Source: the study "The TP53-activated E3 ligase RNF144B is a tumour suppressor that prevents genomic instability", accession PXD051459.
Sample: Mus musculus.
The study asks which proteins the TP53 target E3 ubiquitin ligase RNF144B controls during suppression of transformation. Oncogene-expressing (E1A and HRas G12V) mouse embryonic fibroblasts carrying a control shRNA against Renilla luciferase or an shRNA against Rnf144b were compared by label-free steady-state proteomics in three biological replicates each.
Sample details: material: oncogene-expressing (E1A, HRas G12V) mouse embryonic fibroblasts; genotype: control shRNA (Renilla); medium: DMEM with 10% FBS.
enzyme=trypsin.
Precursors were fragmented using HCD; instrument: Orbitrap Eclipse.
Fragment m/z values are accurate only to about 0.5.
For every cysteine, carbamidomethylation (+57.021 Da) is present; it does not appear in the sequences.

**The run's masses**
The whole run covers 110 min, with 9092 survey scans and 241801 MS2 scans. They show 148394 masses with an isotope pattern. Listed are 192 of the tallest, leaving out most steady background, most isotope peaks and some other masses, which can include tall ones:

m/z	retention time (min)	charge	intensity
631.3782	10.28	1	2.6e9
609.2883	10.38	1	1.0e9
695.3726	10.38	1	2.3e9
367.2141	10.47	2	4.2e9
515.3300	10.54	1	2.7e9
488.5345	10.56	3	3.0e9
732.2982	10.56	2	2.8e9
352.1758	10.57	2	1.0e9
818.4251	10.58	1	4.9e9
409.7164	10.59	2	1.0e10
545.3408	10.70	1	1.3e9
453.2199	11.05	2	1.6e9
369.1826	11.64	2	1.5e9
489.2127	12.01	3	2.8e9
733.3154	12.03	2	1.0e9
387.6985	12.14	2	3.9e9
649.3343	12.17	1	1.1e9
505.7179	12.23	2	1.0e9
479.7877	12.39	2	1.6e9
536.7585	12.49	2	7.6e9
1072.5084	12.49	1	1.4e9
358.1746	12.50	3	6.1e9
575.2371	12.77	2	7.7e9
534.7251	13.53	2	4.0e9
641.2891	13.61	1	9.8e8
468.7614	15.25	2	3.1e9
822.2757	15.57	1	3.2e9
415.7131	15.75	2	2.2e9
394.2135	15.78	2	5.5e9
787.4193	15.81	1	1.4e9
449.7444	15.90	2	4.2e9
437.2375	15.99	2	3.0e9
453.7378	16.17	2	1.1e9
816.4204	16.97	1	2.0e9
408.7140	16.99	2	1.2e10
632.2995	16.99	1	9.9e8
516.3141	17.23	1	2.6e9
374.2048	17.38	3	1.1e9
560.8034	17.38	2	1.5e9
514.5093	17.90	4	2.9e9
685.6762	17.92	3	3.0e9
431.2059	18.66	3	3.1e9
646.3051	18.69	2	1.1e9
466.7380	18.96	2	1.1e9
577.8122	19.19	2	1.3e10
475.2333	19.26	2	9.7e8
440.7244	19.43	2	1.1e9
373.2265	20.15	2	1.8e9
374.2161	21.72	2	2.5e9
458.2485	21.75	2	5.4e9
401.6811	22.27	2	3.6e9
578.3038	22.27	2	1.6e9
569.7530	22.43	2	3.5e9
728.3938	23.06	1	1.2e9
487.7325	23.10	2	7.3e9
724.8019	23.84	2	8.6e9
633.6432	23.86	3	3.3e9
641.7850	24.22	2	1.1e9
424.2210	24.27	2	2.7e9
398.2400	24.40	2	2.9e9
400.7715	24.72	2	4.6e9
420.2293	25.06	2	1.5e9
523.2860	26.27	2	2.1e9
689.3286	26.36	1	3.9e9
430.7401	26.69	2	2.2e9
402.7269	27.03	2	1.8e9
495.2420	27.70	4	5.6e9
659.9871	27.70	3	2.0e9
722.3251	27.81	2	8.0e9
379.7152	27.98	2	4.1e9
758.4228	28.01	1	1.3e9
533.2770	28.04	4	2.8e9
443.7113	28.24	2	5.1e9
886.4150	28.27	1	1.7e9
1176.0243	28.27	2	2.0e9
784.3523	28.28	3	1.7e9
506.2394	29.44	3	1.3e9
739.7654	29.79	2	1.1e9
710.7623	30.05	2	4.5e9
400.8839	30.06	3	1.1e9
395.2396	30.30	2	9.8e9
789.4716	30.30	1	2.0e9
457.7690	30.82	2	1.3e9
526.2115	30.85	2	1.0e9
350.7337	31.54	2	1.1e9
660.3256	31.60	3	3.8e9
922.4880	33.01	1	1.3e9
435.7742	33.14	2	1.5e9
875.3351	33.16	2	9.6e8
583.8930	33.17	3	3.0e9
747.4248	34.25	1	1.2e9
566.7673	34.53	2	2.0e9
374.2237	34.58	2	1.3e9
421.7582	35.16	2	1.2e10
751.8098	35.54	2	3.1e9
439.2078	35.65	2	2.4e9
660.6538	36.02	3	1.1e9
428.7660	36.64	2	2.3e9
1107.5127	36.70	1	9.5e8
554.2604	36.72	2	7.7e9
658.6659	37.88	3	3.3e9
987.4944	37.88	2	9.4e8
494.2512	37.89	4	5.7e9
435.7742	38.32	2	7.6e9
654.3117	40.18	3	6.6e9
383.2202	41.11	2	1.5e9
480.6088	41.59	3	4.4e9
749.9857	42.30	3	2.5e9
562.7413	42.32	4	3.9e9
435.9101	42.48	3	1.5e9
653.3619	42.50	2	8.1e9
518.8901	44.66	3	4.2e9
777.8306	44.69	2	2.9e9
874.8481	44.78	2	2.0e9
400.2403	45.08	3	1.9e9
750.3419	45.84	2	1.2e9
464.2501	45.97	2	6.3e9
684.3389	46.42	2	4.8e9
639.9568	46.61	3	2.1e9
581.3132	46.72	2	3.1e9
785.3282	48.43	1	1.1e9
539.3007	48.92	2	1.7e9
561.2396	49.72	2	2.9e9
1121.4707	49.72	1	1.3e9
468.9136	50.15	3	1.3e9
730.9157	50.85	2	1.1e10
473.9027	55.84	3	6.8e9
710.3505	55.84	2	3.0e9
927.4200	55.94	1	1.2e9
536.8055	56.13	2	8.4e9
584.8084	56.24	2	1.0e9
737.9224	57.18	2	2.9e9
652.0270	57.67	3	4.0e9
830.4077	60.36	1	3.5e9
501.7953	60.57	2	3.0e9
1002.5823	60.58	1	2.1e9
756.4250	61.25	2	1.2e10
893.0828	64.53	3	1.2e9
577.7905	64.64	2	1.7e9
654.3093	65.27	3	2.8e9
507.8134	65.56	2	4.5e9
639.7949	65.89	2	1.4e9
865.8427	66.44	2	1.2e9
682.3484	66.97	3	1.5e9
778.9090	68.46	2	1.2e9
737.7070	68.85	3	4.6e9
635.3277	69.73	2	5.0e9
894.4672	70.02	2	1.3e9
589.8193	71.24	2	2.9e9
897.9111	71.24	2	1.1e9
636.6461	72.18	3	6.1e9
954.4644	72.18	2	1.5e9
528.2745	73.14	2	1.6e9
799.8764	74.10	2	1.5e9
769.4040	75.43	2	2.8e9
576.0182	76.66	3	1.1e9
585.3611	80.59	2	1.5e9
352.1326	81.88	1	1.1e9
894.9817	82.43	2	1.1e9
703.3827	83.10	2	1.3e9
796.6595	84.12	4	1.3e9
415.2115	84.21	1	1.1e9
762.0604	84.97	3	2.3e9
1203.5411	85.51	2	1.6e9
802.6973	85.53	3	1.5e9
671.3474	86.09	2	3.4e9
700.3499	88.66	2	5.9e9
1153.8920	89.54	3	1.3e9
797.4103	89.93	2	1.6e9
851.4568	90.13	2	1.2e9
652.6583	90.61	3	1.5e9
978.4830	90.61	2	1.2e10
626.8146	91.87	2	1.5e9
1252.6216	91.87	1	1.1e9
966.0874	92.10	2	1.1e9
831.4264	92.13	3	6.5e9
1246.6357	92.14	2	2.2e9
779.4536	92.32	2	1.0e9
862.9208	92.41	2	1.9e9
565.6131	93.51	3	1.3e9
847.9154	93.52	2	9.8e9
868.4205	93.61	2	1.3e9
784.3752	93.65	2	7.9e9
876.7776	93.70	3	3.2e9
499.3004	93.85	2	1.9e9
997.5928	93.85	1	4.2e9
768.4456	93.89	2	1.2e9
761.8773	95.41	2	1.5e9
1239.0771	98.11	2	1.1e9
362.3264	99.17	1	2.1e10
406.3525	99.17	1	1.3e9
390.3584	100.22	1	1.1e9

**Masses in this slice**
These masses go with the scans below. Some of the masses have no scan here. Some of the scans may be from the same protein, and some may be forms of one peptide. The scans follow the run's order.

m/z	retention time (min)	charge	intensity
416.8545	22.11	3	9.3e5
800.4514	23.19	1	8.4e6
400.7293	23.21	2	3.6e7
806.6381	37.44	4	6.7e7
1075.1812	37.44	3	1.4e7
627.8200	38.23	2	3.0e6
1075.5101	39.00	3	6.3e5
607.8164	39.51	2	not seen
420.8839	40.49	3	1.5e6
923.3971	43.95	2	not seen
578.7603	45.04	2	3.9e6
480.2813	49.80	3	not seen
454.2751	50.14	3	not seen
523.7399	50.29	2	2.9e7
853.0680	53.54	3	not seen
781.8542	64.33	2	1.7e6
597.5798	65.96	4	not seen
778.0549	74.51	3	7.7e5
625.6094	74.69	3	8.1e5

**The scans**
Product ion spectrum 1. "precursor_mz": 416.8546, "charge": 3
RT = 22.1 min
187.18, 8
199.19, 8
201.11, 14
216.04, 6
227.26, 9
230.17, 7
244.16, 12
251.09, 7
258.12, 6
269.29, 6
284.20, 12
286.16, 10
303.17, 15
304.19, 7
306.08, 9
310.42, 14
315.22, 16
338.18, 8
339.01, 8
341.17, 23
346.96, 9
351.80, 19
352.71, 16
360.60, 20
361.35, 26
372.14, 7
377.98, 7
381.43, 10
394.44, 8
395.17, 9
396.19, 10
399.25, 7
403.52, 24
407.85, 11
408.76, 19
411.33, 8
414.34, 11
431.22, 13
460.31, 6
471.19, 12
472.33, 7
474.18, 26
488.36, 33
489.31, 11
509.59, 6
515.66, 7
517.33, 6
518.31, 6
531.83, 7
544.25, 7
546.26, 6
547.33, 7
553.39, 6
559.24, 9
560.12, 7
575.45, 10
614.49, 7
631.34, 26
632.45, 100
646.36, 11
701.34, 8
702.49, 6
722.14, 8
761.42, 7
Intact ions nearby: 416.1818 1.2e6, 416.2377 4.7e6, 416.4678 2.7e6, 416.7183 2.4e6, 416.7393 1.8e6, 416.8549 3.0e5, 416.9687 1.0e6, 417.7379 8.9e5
Fragment ions: y2 303.17, y4 517.33, y5 632.45, y6 761.42, y6^2+ 381.43, y9^2+ 531.83, b4 488.36, b2-H2O 284.20, b4 isotope 489.31
Match: WDADEDVDRK
Assignment confidence: secure, 99%

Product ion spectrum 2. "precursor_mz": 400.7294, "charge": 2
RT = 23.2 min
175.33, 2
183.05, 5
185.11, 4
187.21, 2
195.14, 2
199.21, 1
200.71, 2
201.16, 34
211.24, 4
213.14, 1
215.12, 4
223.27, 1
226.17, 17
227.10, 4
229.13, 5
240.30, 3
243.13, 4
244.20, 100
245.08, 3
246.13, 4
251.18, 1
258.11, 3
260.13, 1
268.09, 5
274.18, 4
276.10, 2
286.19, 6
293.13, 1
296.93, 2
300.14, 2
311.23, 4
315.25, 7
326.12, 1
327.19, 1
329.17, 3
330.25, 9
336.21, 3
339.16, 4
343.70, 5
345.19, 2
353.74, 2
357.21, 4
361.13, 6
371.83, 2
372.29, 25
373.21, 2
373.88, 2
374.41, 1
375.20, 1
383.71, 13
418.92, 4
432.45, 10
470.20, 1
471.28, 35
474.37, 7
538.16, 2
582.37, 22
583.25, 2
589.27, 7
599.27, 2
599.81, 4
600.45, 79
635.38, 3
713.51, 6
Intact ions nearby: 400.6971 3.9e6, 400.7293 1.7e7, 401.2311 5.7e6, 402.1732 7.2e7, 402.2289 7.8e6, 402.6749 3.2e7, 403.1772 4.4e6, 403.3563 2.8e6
Fragment ions: y2 244.20, y3 315.25, y4 372.29, y5 471.28, y6 600.45, y7 713.51, b2 201.16, b3 330.25, y2-H2O 226.17, y6-H2O 582.37, y4 isotope 373.21, y6-H2O isotope 583.25
Match: SLEVGAPK
Assignment confidence: secure, 99%

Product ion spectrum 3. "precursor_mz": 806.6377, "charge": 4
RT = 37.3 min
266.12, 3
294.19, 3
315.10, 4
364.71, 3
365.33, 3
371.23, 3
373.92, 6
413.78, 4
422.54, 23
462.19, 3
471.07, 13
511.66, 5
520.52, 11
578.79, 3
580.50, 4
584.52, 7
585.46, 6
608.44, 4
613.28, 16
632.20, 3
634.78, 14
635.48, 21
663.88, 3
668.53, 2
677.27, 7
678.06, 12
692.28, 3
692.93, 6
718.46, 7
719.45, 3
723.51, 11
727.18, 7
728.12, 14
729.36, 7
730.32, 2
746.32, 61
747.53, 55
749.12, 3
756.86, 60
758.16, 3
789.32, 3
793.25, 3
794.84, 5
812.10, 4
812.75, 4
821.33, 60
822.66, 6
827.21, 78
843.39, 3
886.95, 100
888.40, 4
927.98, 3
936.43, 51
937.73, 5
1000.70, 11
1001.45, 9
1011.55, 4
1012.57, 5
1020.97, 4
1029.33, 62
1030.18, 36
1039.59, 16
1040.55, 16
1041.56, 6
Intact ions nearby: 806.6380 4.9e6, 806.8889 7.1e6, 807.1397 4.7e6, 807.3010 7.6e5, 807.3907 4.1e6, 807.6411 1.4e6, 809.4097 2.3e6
Fragment ions: y3 371.23, y12^2+ 634.78, y14^2+ 728.12, y15^2+ 756.86, y16^2+ 821.33, y18^2+ 936.43, y19^2+ 1000.70, y20^2+ 1029.33, y24^3+ 827.21, b6 746.32, b7 843.39, b7^2+ 422.54, b8^2+ 471.07, b9 1039.59, b9^2+ 520.52, b11^2+ 613.28
Match: RPQYSNPPVQGEVMEGADNQGAGEQGRPVR
Assignment confidence: secure, 99%

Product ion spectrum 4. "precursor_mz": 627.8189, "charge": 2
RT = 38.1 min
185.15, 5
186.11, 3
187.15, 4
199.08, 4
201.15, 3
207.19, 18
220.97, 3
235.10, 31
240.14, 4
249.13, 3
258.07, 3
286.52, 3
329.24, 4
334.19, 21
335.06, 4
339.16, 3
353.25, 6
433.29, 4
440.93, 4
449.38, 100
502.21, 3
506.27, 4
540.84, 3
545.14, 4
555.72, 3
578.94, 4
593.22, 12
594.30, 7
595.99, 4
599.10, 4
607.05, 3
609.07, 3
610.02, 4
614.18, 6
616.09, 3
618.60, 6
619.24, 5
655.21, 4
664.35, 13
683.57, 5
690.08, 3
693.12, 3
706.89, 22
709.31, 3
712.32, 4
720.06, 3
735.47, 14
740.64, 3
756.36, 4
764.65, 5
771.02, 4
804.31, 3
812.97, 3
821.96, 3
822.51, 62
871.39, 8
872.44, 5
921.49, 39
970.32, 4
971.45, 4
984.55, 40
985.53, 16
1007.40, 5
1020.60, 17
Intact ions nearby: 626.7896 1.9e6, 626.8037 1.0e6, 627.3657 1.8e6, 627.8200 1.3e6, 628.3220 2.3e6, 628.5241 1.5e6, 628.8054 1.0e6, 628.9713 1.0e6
Fragment ions: y4 506.27, y5 593.22, y6 664.35, y7 735.47, y8 822.51, y9 921.49, y10 1020.60, b2 235.10, b3 334.19, b4 433.29, a2 207.19
Match: SFVVSAASTTER
Assignment confidence: secure, 99%

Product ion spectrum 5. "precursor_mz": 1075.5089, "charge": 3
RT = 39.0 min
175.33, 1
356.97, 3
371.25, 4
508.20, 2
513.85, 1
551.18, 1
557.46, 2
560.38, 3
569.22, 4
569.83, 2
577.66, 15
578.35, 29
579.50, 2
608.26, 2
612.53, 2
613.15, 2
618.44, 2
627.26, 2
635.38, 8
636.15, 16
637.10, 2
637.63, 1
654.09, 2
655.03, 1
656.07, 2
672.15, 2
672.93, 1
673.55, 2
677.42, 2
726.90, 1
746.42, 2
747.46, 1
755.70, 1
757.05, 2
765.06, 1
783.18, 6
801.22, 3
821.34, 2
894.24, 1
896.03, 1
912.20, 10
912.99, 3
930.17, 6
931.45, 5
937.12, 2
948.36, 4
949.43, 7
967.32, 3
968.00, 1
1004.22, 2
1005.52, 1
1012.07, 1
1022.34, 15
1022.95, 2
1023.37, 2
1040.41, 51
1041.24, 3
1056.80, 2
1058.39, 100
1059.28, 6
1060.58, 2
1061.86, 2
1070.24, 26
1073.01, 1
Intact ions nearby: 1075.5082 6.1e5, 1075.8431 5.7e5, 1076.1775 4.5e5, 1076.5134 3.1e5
Fragment ions: y3 371.25, y6^2+ 356.97, y11^2+ 577.66, y12^2+ 635.38, b6 746.42, b9-NH3 1022.34, b17-H2O^2+ 912.20, b6 isotope 747.46
Match: RPQYSNPPVQGEVMEGADN[Deamidated]QGAGEQGRPVR
Assignment confidence: favoured, 80%
Runners-up: RPQYSNPPVQGEVMEGADNQ[Deamidated]GAGEQGRPVR (outside chance, 5%)

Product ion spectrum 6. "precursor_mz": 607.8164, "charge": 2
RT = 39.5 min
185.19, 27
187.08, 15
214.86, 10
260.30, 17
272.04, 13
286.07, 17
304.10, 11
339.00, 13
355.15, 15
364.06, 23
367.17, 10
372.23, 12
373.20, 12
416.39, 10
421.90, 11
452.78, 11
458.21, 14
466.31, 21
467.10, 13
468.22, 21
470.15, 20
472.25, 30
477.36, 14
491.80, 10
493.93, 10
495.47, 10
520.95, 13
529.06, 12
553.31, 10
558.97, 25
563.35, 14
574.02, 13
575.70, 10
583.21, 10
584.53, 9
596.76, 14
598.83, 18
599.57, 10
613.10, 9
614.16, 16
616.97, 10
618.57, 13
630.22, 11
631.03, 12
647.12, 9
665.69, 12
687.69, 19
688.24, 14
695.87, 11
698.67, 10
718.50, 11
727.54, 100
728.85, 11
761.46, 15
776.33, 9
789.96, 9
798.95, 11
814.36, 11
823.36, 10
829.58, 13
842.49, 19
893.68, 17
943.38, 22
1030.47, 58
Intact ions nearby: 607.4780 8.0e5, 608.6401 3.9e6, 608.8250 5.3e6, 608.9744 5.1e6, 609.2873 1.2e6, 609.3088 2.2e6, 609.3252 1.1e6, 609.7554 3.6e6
Fragment ions: y2 260.30, y4 472.25, y6 630.22, y7 727.54, y8 842.49, y8^2+ 421.90, y9 943.38, y10 1030.47, b2 185.19, b3 272.04, b4 373.20, b4-H2O 355.15, b5-H2O 470.15, prec-H2O^2+ 598.83
Match: ALSTDPASPN[Deamidated]LK
Assignment confidence: probable, 95%

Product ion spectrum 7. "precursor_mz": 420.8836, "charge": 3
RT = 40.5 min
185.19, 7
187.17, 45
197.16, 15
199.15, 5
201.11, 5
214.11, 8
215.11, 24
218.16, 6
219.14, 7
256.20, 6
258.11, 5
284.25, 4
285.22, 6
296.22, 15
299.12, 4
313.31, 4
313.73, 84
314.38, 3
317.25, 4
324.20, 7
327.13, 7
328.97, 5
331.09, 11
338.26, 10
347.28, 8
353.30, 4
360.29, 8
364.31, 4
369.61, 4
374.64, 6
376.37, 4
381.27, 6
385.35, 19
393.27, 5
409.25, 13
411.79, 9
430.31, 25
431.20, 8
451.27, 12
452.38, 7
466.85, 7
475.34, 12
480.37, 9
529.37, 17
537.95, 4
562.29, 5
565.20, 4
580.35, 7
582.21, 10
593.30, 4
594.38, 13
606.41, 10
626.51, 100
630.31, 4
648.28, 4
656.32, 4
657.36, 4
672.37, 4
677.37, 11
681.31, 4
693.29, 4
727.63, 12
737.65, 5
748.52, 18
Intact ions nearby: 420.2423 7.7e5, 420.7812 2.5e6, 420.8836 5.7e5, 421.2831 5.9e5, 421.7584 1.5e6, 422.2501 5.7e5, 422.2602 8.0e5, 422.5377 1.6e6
Fragment ions: y3 360.29, y4 475.34, y5 606.41, y6 677.37, y7 748.52, y9^2+ 466.85, y11^2+ 537.95, b2 187.17, b3 258.11, b10^2+ 451.27
Match: DAAAALAAMN[Deamidated]GRK
Assignment confidence: secure, 98%

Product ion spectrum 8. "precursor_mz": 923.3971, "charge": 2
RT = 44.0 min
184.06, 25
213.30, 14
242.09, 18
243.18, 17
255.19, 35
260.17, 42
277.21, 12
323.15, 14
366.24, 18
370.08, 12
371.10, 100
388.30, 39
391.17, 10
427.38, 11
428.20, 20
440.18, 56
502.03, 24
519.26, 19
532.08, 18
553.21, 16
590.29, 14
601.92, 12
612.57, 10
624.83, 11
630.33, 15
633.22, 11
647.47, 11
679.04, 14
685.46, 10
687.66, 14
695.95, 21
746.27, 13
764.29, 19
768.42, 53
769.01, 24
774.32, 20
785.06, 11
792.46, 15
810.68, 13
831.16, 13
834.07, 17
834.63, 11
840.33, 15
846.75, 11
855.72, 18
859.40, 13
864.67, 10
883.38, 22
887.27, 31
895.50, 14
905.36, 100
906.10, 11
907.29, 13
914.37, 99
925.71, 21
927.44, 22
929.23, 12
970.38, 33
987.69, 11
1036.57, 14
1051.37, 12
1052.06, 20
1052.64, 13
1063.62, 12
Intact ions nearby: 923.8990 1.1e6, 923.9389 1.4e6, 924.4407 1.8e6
Fragment ions: y2 255.19, y4 440.18, y5 553.21, y8 768.42, y9 883.38, y10 970.38, b2 260.17, b3 388.30, b4 519.26, b5 647.47, y3-NH3 366.24, b2-H2O 242.09, b3-H2O 370.08, b3-NH3 371.10, b5-NH3 630.33, b8-NH3 or y17^2+ 859.40, prec-H2O^2+ 914.37
Match: QMQMQGGDSDSGALGQHV
Assignment confidence: secure, 99%

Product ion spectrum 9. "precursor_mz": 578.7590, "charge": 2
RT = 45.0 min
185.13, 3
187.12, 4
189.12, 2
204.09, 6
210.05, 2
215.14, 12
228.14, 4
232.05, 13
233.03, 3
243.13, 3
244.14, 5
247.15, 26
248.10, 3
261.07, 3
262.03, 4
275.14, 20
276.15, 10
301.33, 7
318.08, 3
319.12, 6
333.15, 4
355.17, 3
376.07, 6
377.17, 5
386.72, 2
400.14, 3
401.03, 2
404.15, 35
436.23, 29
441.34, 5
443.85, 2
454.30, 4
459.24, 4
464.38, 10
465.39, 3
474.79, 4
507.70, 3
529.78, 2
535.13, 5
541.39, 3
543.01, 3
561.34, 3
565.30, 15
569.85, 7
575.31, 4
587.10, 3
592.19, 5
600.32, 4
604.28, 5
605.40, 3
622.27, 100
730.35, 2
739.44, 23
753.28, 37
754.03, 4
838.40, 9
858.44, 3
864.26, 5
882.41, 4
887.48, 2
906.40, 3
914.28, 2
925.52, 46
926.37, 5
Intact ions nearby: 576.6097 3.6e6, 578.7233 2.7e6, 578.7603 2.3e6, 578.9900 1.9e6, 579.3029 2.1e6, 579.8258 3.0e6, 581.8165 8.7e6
Fragment ions: y3 333.15, y4 464.38, y6 739.44, y7 838.40, y8 925.52, b2 232.05, b3 319.12, b5 565.30, y2-H2O 244.14, y5-NH3 575.31, b4-H2O 400.14, a2 204.09, y4 isotope 465.39, y8 isotope 926.37
Match: ACSVFQMADK
Assignment confidence: secure, 99%

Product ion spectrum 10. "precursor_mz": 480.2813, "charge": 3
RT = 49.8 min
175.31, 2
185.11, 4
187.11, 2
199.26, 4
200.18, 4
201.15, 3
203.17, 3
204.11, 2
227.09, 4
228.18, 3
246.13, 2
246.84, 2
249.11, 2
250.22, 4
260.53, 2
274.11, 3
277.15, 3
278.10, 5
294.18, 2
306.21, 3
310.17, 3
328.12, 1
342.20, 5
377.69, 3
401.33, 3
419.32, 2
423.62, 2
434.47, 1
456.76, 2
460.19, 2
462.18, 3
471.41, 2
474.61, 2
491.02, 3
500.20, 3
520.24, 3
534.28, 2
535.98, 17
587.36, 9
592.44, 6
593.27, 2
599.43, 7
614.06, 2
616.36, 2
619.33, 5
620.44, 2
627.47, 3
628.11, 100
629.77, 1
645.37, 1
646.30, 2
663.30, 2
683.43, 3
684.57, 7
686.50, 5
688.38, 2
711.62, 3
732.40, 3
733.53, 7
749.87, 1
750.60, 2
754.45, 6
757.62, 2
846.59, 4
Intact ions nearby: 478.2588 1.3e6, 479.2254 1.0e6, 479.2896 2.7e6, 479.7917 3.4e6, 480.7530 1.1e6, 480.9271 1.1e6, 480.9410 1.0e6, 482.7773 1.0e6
Fragment ions: y3 401.33, y4 500.20, y10^2+ 599.43, y11^2+ 628.11, y12^2+ 684.57, b2 185.11
Match: ALGGCIRPNVILR
Assignment confidence: secure, 99%

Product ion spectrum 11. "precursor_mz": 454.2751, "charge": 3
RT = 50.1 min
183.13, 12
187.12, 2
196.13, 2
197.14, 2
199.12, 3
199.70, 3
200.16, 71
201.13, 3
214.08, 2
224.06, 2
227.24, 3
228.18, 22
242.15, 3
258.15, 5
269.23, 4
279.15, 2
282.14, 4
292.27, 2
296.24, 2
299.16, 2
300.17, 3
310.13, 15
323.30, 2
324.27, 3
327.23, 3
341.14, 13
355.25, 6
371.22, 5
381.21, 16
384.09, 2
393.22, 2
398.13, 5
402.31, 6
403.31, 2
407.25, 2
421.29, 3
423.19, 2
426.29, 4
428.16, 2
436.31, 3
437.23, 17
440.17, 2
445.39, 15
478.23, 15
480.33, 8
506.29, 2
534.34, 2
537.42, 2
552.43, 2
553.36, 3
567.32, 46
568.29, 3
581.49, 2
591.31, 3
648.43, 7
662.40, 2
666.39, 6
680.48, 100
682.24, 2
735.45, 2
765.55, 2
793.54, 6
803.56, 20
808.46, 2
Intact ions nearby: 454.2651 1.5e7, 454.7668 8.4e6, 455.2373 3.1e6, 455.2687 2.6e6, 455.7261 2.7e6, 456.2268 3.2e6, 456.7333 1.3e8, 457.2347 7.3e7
Fragment ions: y3 393.22, y4 480.33, y5 567.32, y6 680.48, y7 793.54, b3 242.15, b4 355.25, b5 426.29, y2-H2O 228.18, y6-H2O 662.40, b8^2+ or y6^2+ 341.14
Match: AAVLAAALLSSFAR
Assignment confidence: probable, 90%

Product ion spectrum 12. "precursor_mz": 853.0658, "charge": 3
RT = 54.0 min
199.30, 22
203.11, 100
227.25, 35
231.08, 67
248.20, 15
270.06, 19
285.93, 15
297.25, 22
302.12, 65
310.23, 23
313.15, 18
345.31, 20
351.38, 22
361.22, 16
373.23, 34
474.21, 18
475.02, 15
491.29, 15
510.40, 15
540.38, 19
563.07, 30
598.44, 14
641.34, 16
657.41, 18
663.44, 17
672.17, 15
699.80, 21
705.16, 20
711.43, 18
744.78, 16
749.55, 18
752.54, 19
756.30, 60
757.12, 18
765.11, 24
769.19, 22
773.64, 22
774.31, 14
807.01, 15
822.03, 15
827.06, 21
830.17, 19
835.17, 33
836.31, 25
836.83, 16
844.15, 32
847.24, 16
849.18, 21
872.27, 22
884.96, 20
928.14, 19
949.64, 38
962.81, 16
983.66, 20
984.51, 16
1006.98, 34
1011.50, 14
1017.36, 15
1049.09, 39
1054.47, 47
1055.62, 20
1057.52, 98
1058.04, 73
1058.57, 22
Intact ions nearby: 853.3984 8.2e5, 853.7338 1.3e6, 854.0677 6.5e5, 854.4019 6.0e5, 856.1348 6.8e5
Fragment ions: y4 491.29, y7 756.30, y10 1054.47, y18^2+ 949.64, y19^2+ 1006.98, y20^2+ 1057.52, b2 231.08, b3 302.12, b4 373.23, b8 774.31, b15^2+ 752.54, y4-NH3 474.21, a2 203.11, prec-H2O^3+ 847.24, y7 isotope 757.12, y10 isotope 1055.62
Match: MVAAATN[Deamidated]NLCEAANAAVQGHASQEK
Assignment confidence: outside chance, 35%
Runners-up: MVAAATNN[Deamidated]LCEAANAAVQGHASQEK (outside chance, 30%); MVAAATNNLCEAAN[Deamidated]AAVQGHASQEK (outside chance, 20%); MVAAATNNLCEAANAAVQ[Deamidated]GHASQEK (outside chance, 5%)

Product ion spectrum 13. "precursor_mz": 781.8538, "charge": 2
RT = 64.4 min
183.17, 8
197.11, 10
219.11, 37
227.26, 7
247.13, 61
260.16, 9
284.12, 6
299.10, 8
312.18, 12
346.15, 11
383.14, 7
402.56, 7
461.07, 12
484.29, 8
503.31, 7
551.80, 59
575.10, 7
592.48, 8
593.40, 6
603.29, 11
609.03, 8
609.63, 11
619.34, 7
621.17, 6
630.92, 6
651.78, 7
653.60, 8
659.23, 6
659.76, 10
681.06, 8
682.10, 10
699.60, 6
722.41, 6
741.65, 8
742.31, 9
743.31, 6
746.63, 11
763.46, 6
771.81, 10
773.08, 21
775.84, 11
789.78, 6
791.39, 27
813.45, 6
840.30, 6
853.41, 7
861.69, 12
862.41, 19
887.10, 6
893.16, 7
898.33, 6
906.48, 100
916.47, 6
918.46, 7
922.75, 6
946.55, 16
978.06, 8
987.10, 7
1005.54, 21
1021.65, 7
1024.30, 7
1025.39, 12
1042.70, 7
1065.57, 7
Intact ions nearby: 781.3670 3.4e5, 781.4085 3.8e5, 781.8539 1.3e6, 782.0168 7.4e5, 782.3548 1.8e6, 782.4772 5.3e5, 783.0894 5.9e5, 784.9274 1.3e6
Fragment ions: y5 619.34, y7 791.39, y8 906.48, y9 1005.54, y9^2+ 503.31, y10^2+ 551.80, y11^2+ 609.63, b2 247.13, b3 346.15, b4 461.07, a2 219.11, a9 916.47, prec-H2O^2+ 773.08
Match: DMVDPVN[Deamidated]GDTLTER
Assignment confidence: secure, 99%

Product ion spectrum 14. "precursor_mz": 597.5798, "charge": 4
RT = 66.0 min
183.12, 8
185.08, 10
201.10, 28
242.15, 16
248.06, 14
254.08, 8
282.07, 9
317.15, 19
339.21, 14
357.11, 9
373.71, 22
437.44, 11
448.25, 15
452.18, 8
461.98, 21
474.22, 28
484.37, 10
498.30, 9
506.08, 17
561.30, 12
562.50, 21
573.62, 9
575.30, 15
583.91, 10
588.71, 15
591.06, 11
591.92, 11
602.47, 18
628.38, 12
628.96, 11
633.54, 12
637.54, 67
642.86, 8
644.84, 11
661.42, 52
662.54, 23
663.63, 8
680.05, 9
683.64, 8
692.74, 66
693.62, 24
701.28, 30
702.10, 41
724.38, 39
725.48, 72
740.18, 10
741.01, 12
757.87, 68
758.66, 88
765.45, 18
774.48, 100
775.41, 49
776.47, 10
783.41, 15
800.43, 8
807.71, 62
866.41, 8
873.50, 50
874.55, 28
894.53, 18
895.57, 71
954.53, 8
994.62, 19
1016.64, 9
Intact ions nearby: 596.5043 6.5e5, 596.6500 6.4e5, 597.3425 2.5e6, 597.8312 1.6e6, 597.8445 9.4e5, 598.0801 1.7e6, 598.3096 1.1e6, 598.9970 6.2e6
Fragment ions: y2 248.06, y4 474.22, y5 602.47, y10^2+ 637.54, y12^2+ 757.87, y13^2+ 807.71, b4 498.30, b5 661.42, b6 774.48, b7 873.50, b7^2+ 437.44, a2 242.15, b5 isotope 662.54, b6 isotope 775.41, b7 isotope 874.55
Match: LRDLYLVLQEEYHLKPETK
Assignment confidence: secure, 99%

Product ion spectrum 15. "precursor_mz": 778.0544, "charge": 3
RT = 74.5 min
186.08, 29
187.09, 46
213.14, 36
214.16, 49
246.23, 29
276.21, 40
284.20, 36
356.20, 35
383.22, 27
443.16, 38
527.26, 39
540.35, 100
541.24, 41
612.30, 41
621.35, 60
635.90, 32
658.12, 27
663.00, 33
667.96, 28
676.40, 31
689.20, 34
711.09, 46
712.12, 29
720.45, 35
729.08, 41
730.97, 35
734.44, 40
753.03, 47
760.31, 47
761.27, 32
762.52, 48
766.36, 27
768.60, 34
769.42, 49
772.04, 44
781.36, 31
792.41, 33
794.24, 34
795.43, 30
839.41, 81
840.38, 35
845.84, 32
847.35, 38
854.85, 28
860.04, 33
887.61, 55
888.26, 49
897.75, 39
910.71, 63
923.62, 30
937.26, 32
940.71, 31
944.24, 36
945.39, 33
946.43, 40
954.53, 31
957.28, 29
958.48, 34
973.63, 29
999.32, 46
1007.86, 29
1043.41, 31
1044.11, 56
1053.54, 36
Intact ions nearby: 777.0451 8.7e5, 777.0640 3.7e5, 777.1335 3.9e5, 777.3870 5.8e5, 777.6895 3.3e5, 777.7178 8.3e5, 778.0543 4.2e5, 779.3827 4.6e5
Fragment ions: y2 246.23, y6 689.20, y7 760.31, y8 847.35, y13^2+ 753.03, b2 214.16, b10^2+ 540.35, b19^2+ 1044.11, a2 186.08
Match: RGASVNSRNHYGWSALMQAAR
Assignment confidence: secure, 99%

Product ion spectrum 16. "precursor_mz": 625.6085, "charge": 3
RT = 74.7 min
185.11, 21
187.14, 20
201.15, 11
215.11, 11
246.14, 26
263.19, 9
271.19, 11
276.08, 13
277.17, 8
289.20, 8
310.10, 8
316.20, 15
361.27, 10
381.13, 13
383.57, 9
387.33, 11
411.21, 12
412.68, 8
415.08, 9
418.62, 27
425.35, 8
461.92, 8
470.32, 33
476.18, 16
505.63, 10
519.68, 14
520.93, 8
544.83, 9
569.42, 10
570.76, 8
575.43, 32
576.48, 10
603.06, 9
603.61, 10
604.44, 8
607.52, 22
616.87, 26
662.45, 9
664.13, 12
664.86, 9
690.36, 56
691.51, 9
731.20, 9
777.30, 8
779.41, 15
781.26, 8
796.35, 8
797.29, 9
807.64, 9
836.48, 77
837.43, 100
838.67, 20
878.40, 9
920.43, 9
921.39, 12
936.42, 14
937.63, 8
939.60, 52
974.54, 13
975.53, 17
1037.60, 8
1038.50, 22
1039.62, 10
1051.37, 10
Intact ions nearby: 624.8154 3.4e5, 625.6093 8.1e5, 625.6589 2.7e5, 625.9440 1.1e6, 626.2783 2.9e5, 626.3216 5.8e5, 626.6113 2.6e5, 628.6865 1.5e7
Fragment ions: y2 246.14, y3 361.27, y4 476.18, y5 575.43, y6 690.36, y7 837.43, y8 936.42, y9 1051.37, b4 381.13, b7^2+ 412.68, b8 939.60, b8^2+ 470.32, b9 1038.50, b9^2+ 519.68, y5 isotope 576.48, y6 isotope 691.51, b9 isotope 1039.62
Match: GVHSPWCDVFDVDDAR
Assignment confidence: secure, 99%

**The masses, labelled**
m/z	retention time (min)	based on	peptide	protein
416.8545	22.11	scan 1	WDADEDVDRK	Gid4
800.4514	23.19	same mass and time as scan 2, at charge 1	SLEVGAPK	Ahnak2
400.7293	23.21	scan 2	SLEVGAPK	Ahnak2
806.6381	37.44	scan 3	RPQYSNPPVQGEVMEGADNQGAGEQGRPVR	Ybx1
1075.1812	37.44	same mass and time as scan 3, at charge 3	RPQYSNPPVQGEVMEGADNQGAGEQGRPVR	Ybx1
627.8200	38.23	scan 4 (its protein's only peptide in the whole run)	SFVVSAASTTER	Plekhf1 (rests on one peptide)
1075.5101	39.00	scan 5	RPQYSNPPVQGEVMEGADN[Deamidated]QGAGEQGRPVR (site uncertain)	Ybx1
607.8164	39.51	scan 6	ALSTDPASPN[Deamidated]LK	Tln1
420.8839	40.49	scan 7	DAAAALAAMN[Deamidated]GRK	Tial1
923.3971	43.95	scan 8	QMQMQGGDSDSGALGQHV	Septin2
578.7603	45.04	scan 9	ACSVFQMADK	Rigi
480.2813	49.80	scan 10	ALGGCIRPNVILR	Wdr6
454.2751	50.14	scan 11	AAVLAAALLSSFAR	Minpp1
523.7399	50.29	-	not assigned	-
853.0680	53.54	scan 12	MVAAATN[Deamidated]NLCEAANAAVQGHASQEK (site uncertain)	Tln1
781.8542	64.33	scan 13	DMVDPVN[Deamidated]GDTLTER	Nosip
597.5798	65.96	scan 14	LRDLYLVLQEEYHLKPETK	Rigi
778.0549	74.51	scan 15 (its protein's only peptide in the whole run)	RGASVNSRNHYGWSALMQAAR	Anks6 (rests on one peptide)
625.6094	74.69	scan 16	GVHSPWCDVFDVDDAR	Minpp1

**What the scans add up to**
- Scans 6 and 12: 2 peptides of Talin-1 (Tln1, P26039). These scans cover residues 1321-1332 and 2399-2423 of its 2541 residues.
- Scans 9 and 14: 2 peptides of Antiviral innate immune response receptor RIG-I (Rigi, Q6Q899). These scans cover residues 520-529 and 612-630 of its 926 residues.
- Scans 11 and 16: 2 peptides of Multiple inositol polyphosphate phosphatase 1 (Minpp1, Q9Z2L6). These scans cover residues 16-29 and 290-305 of its 481 residues.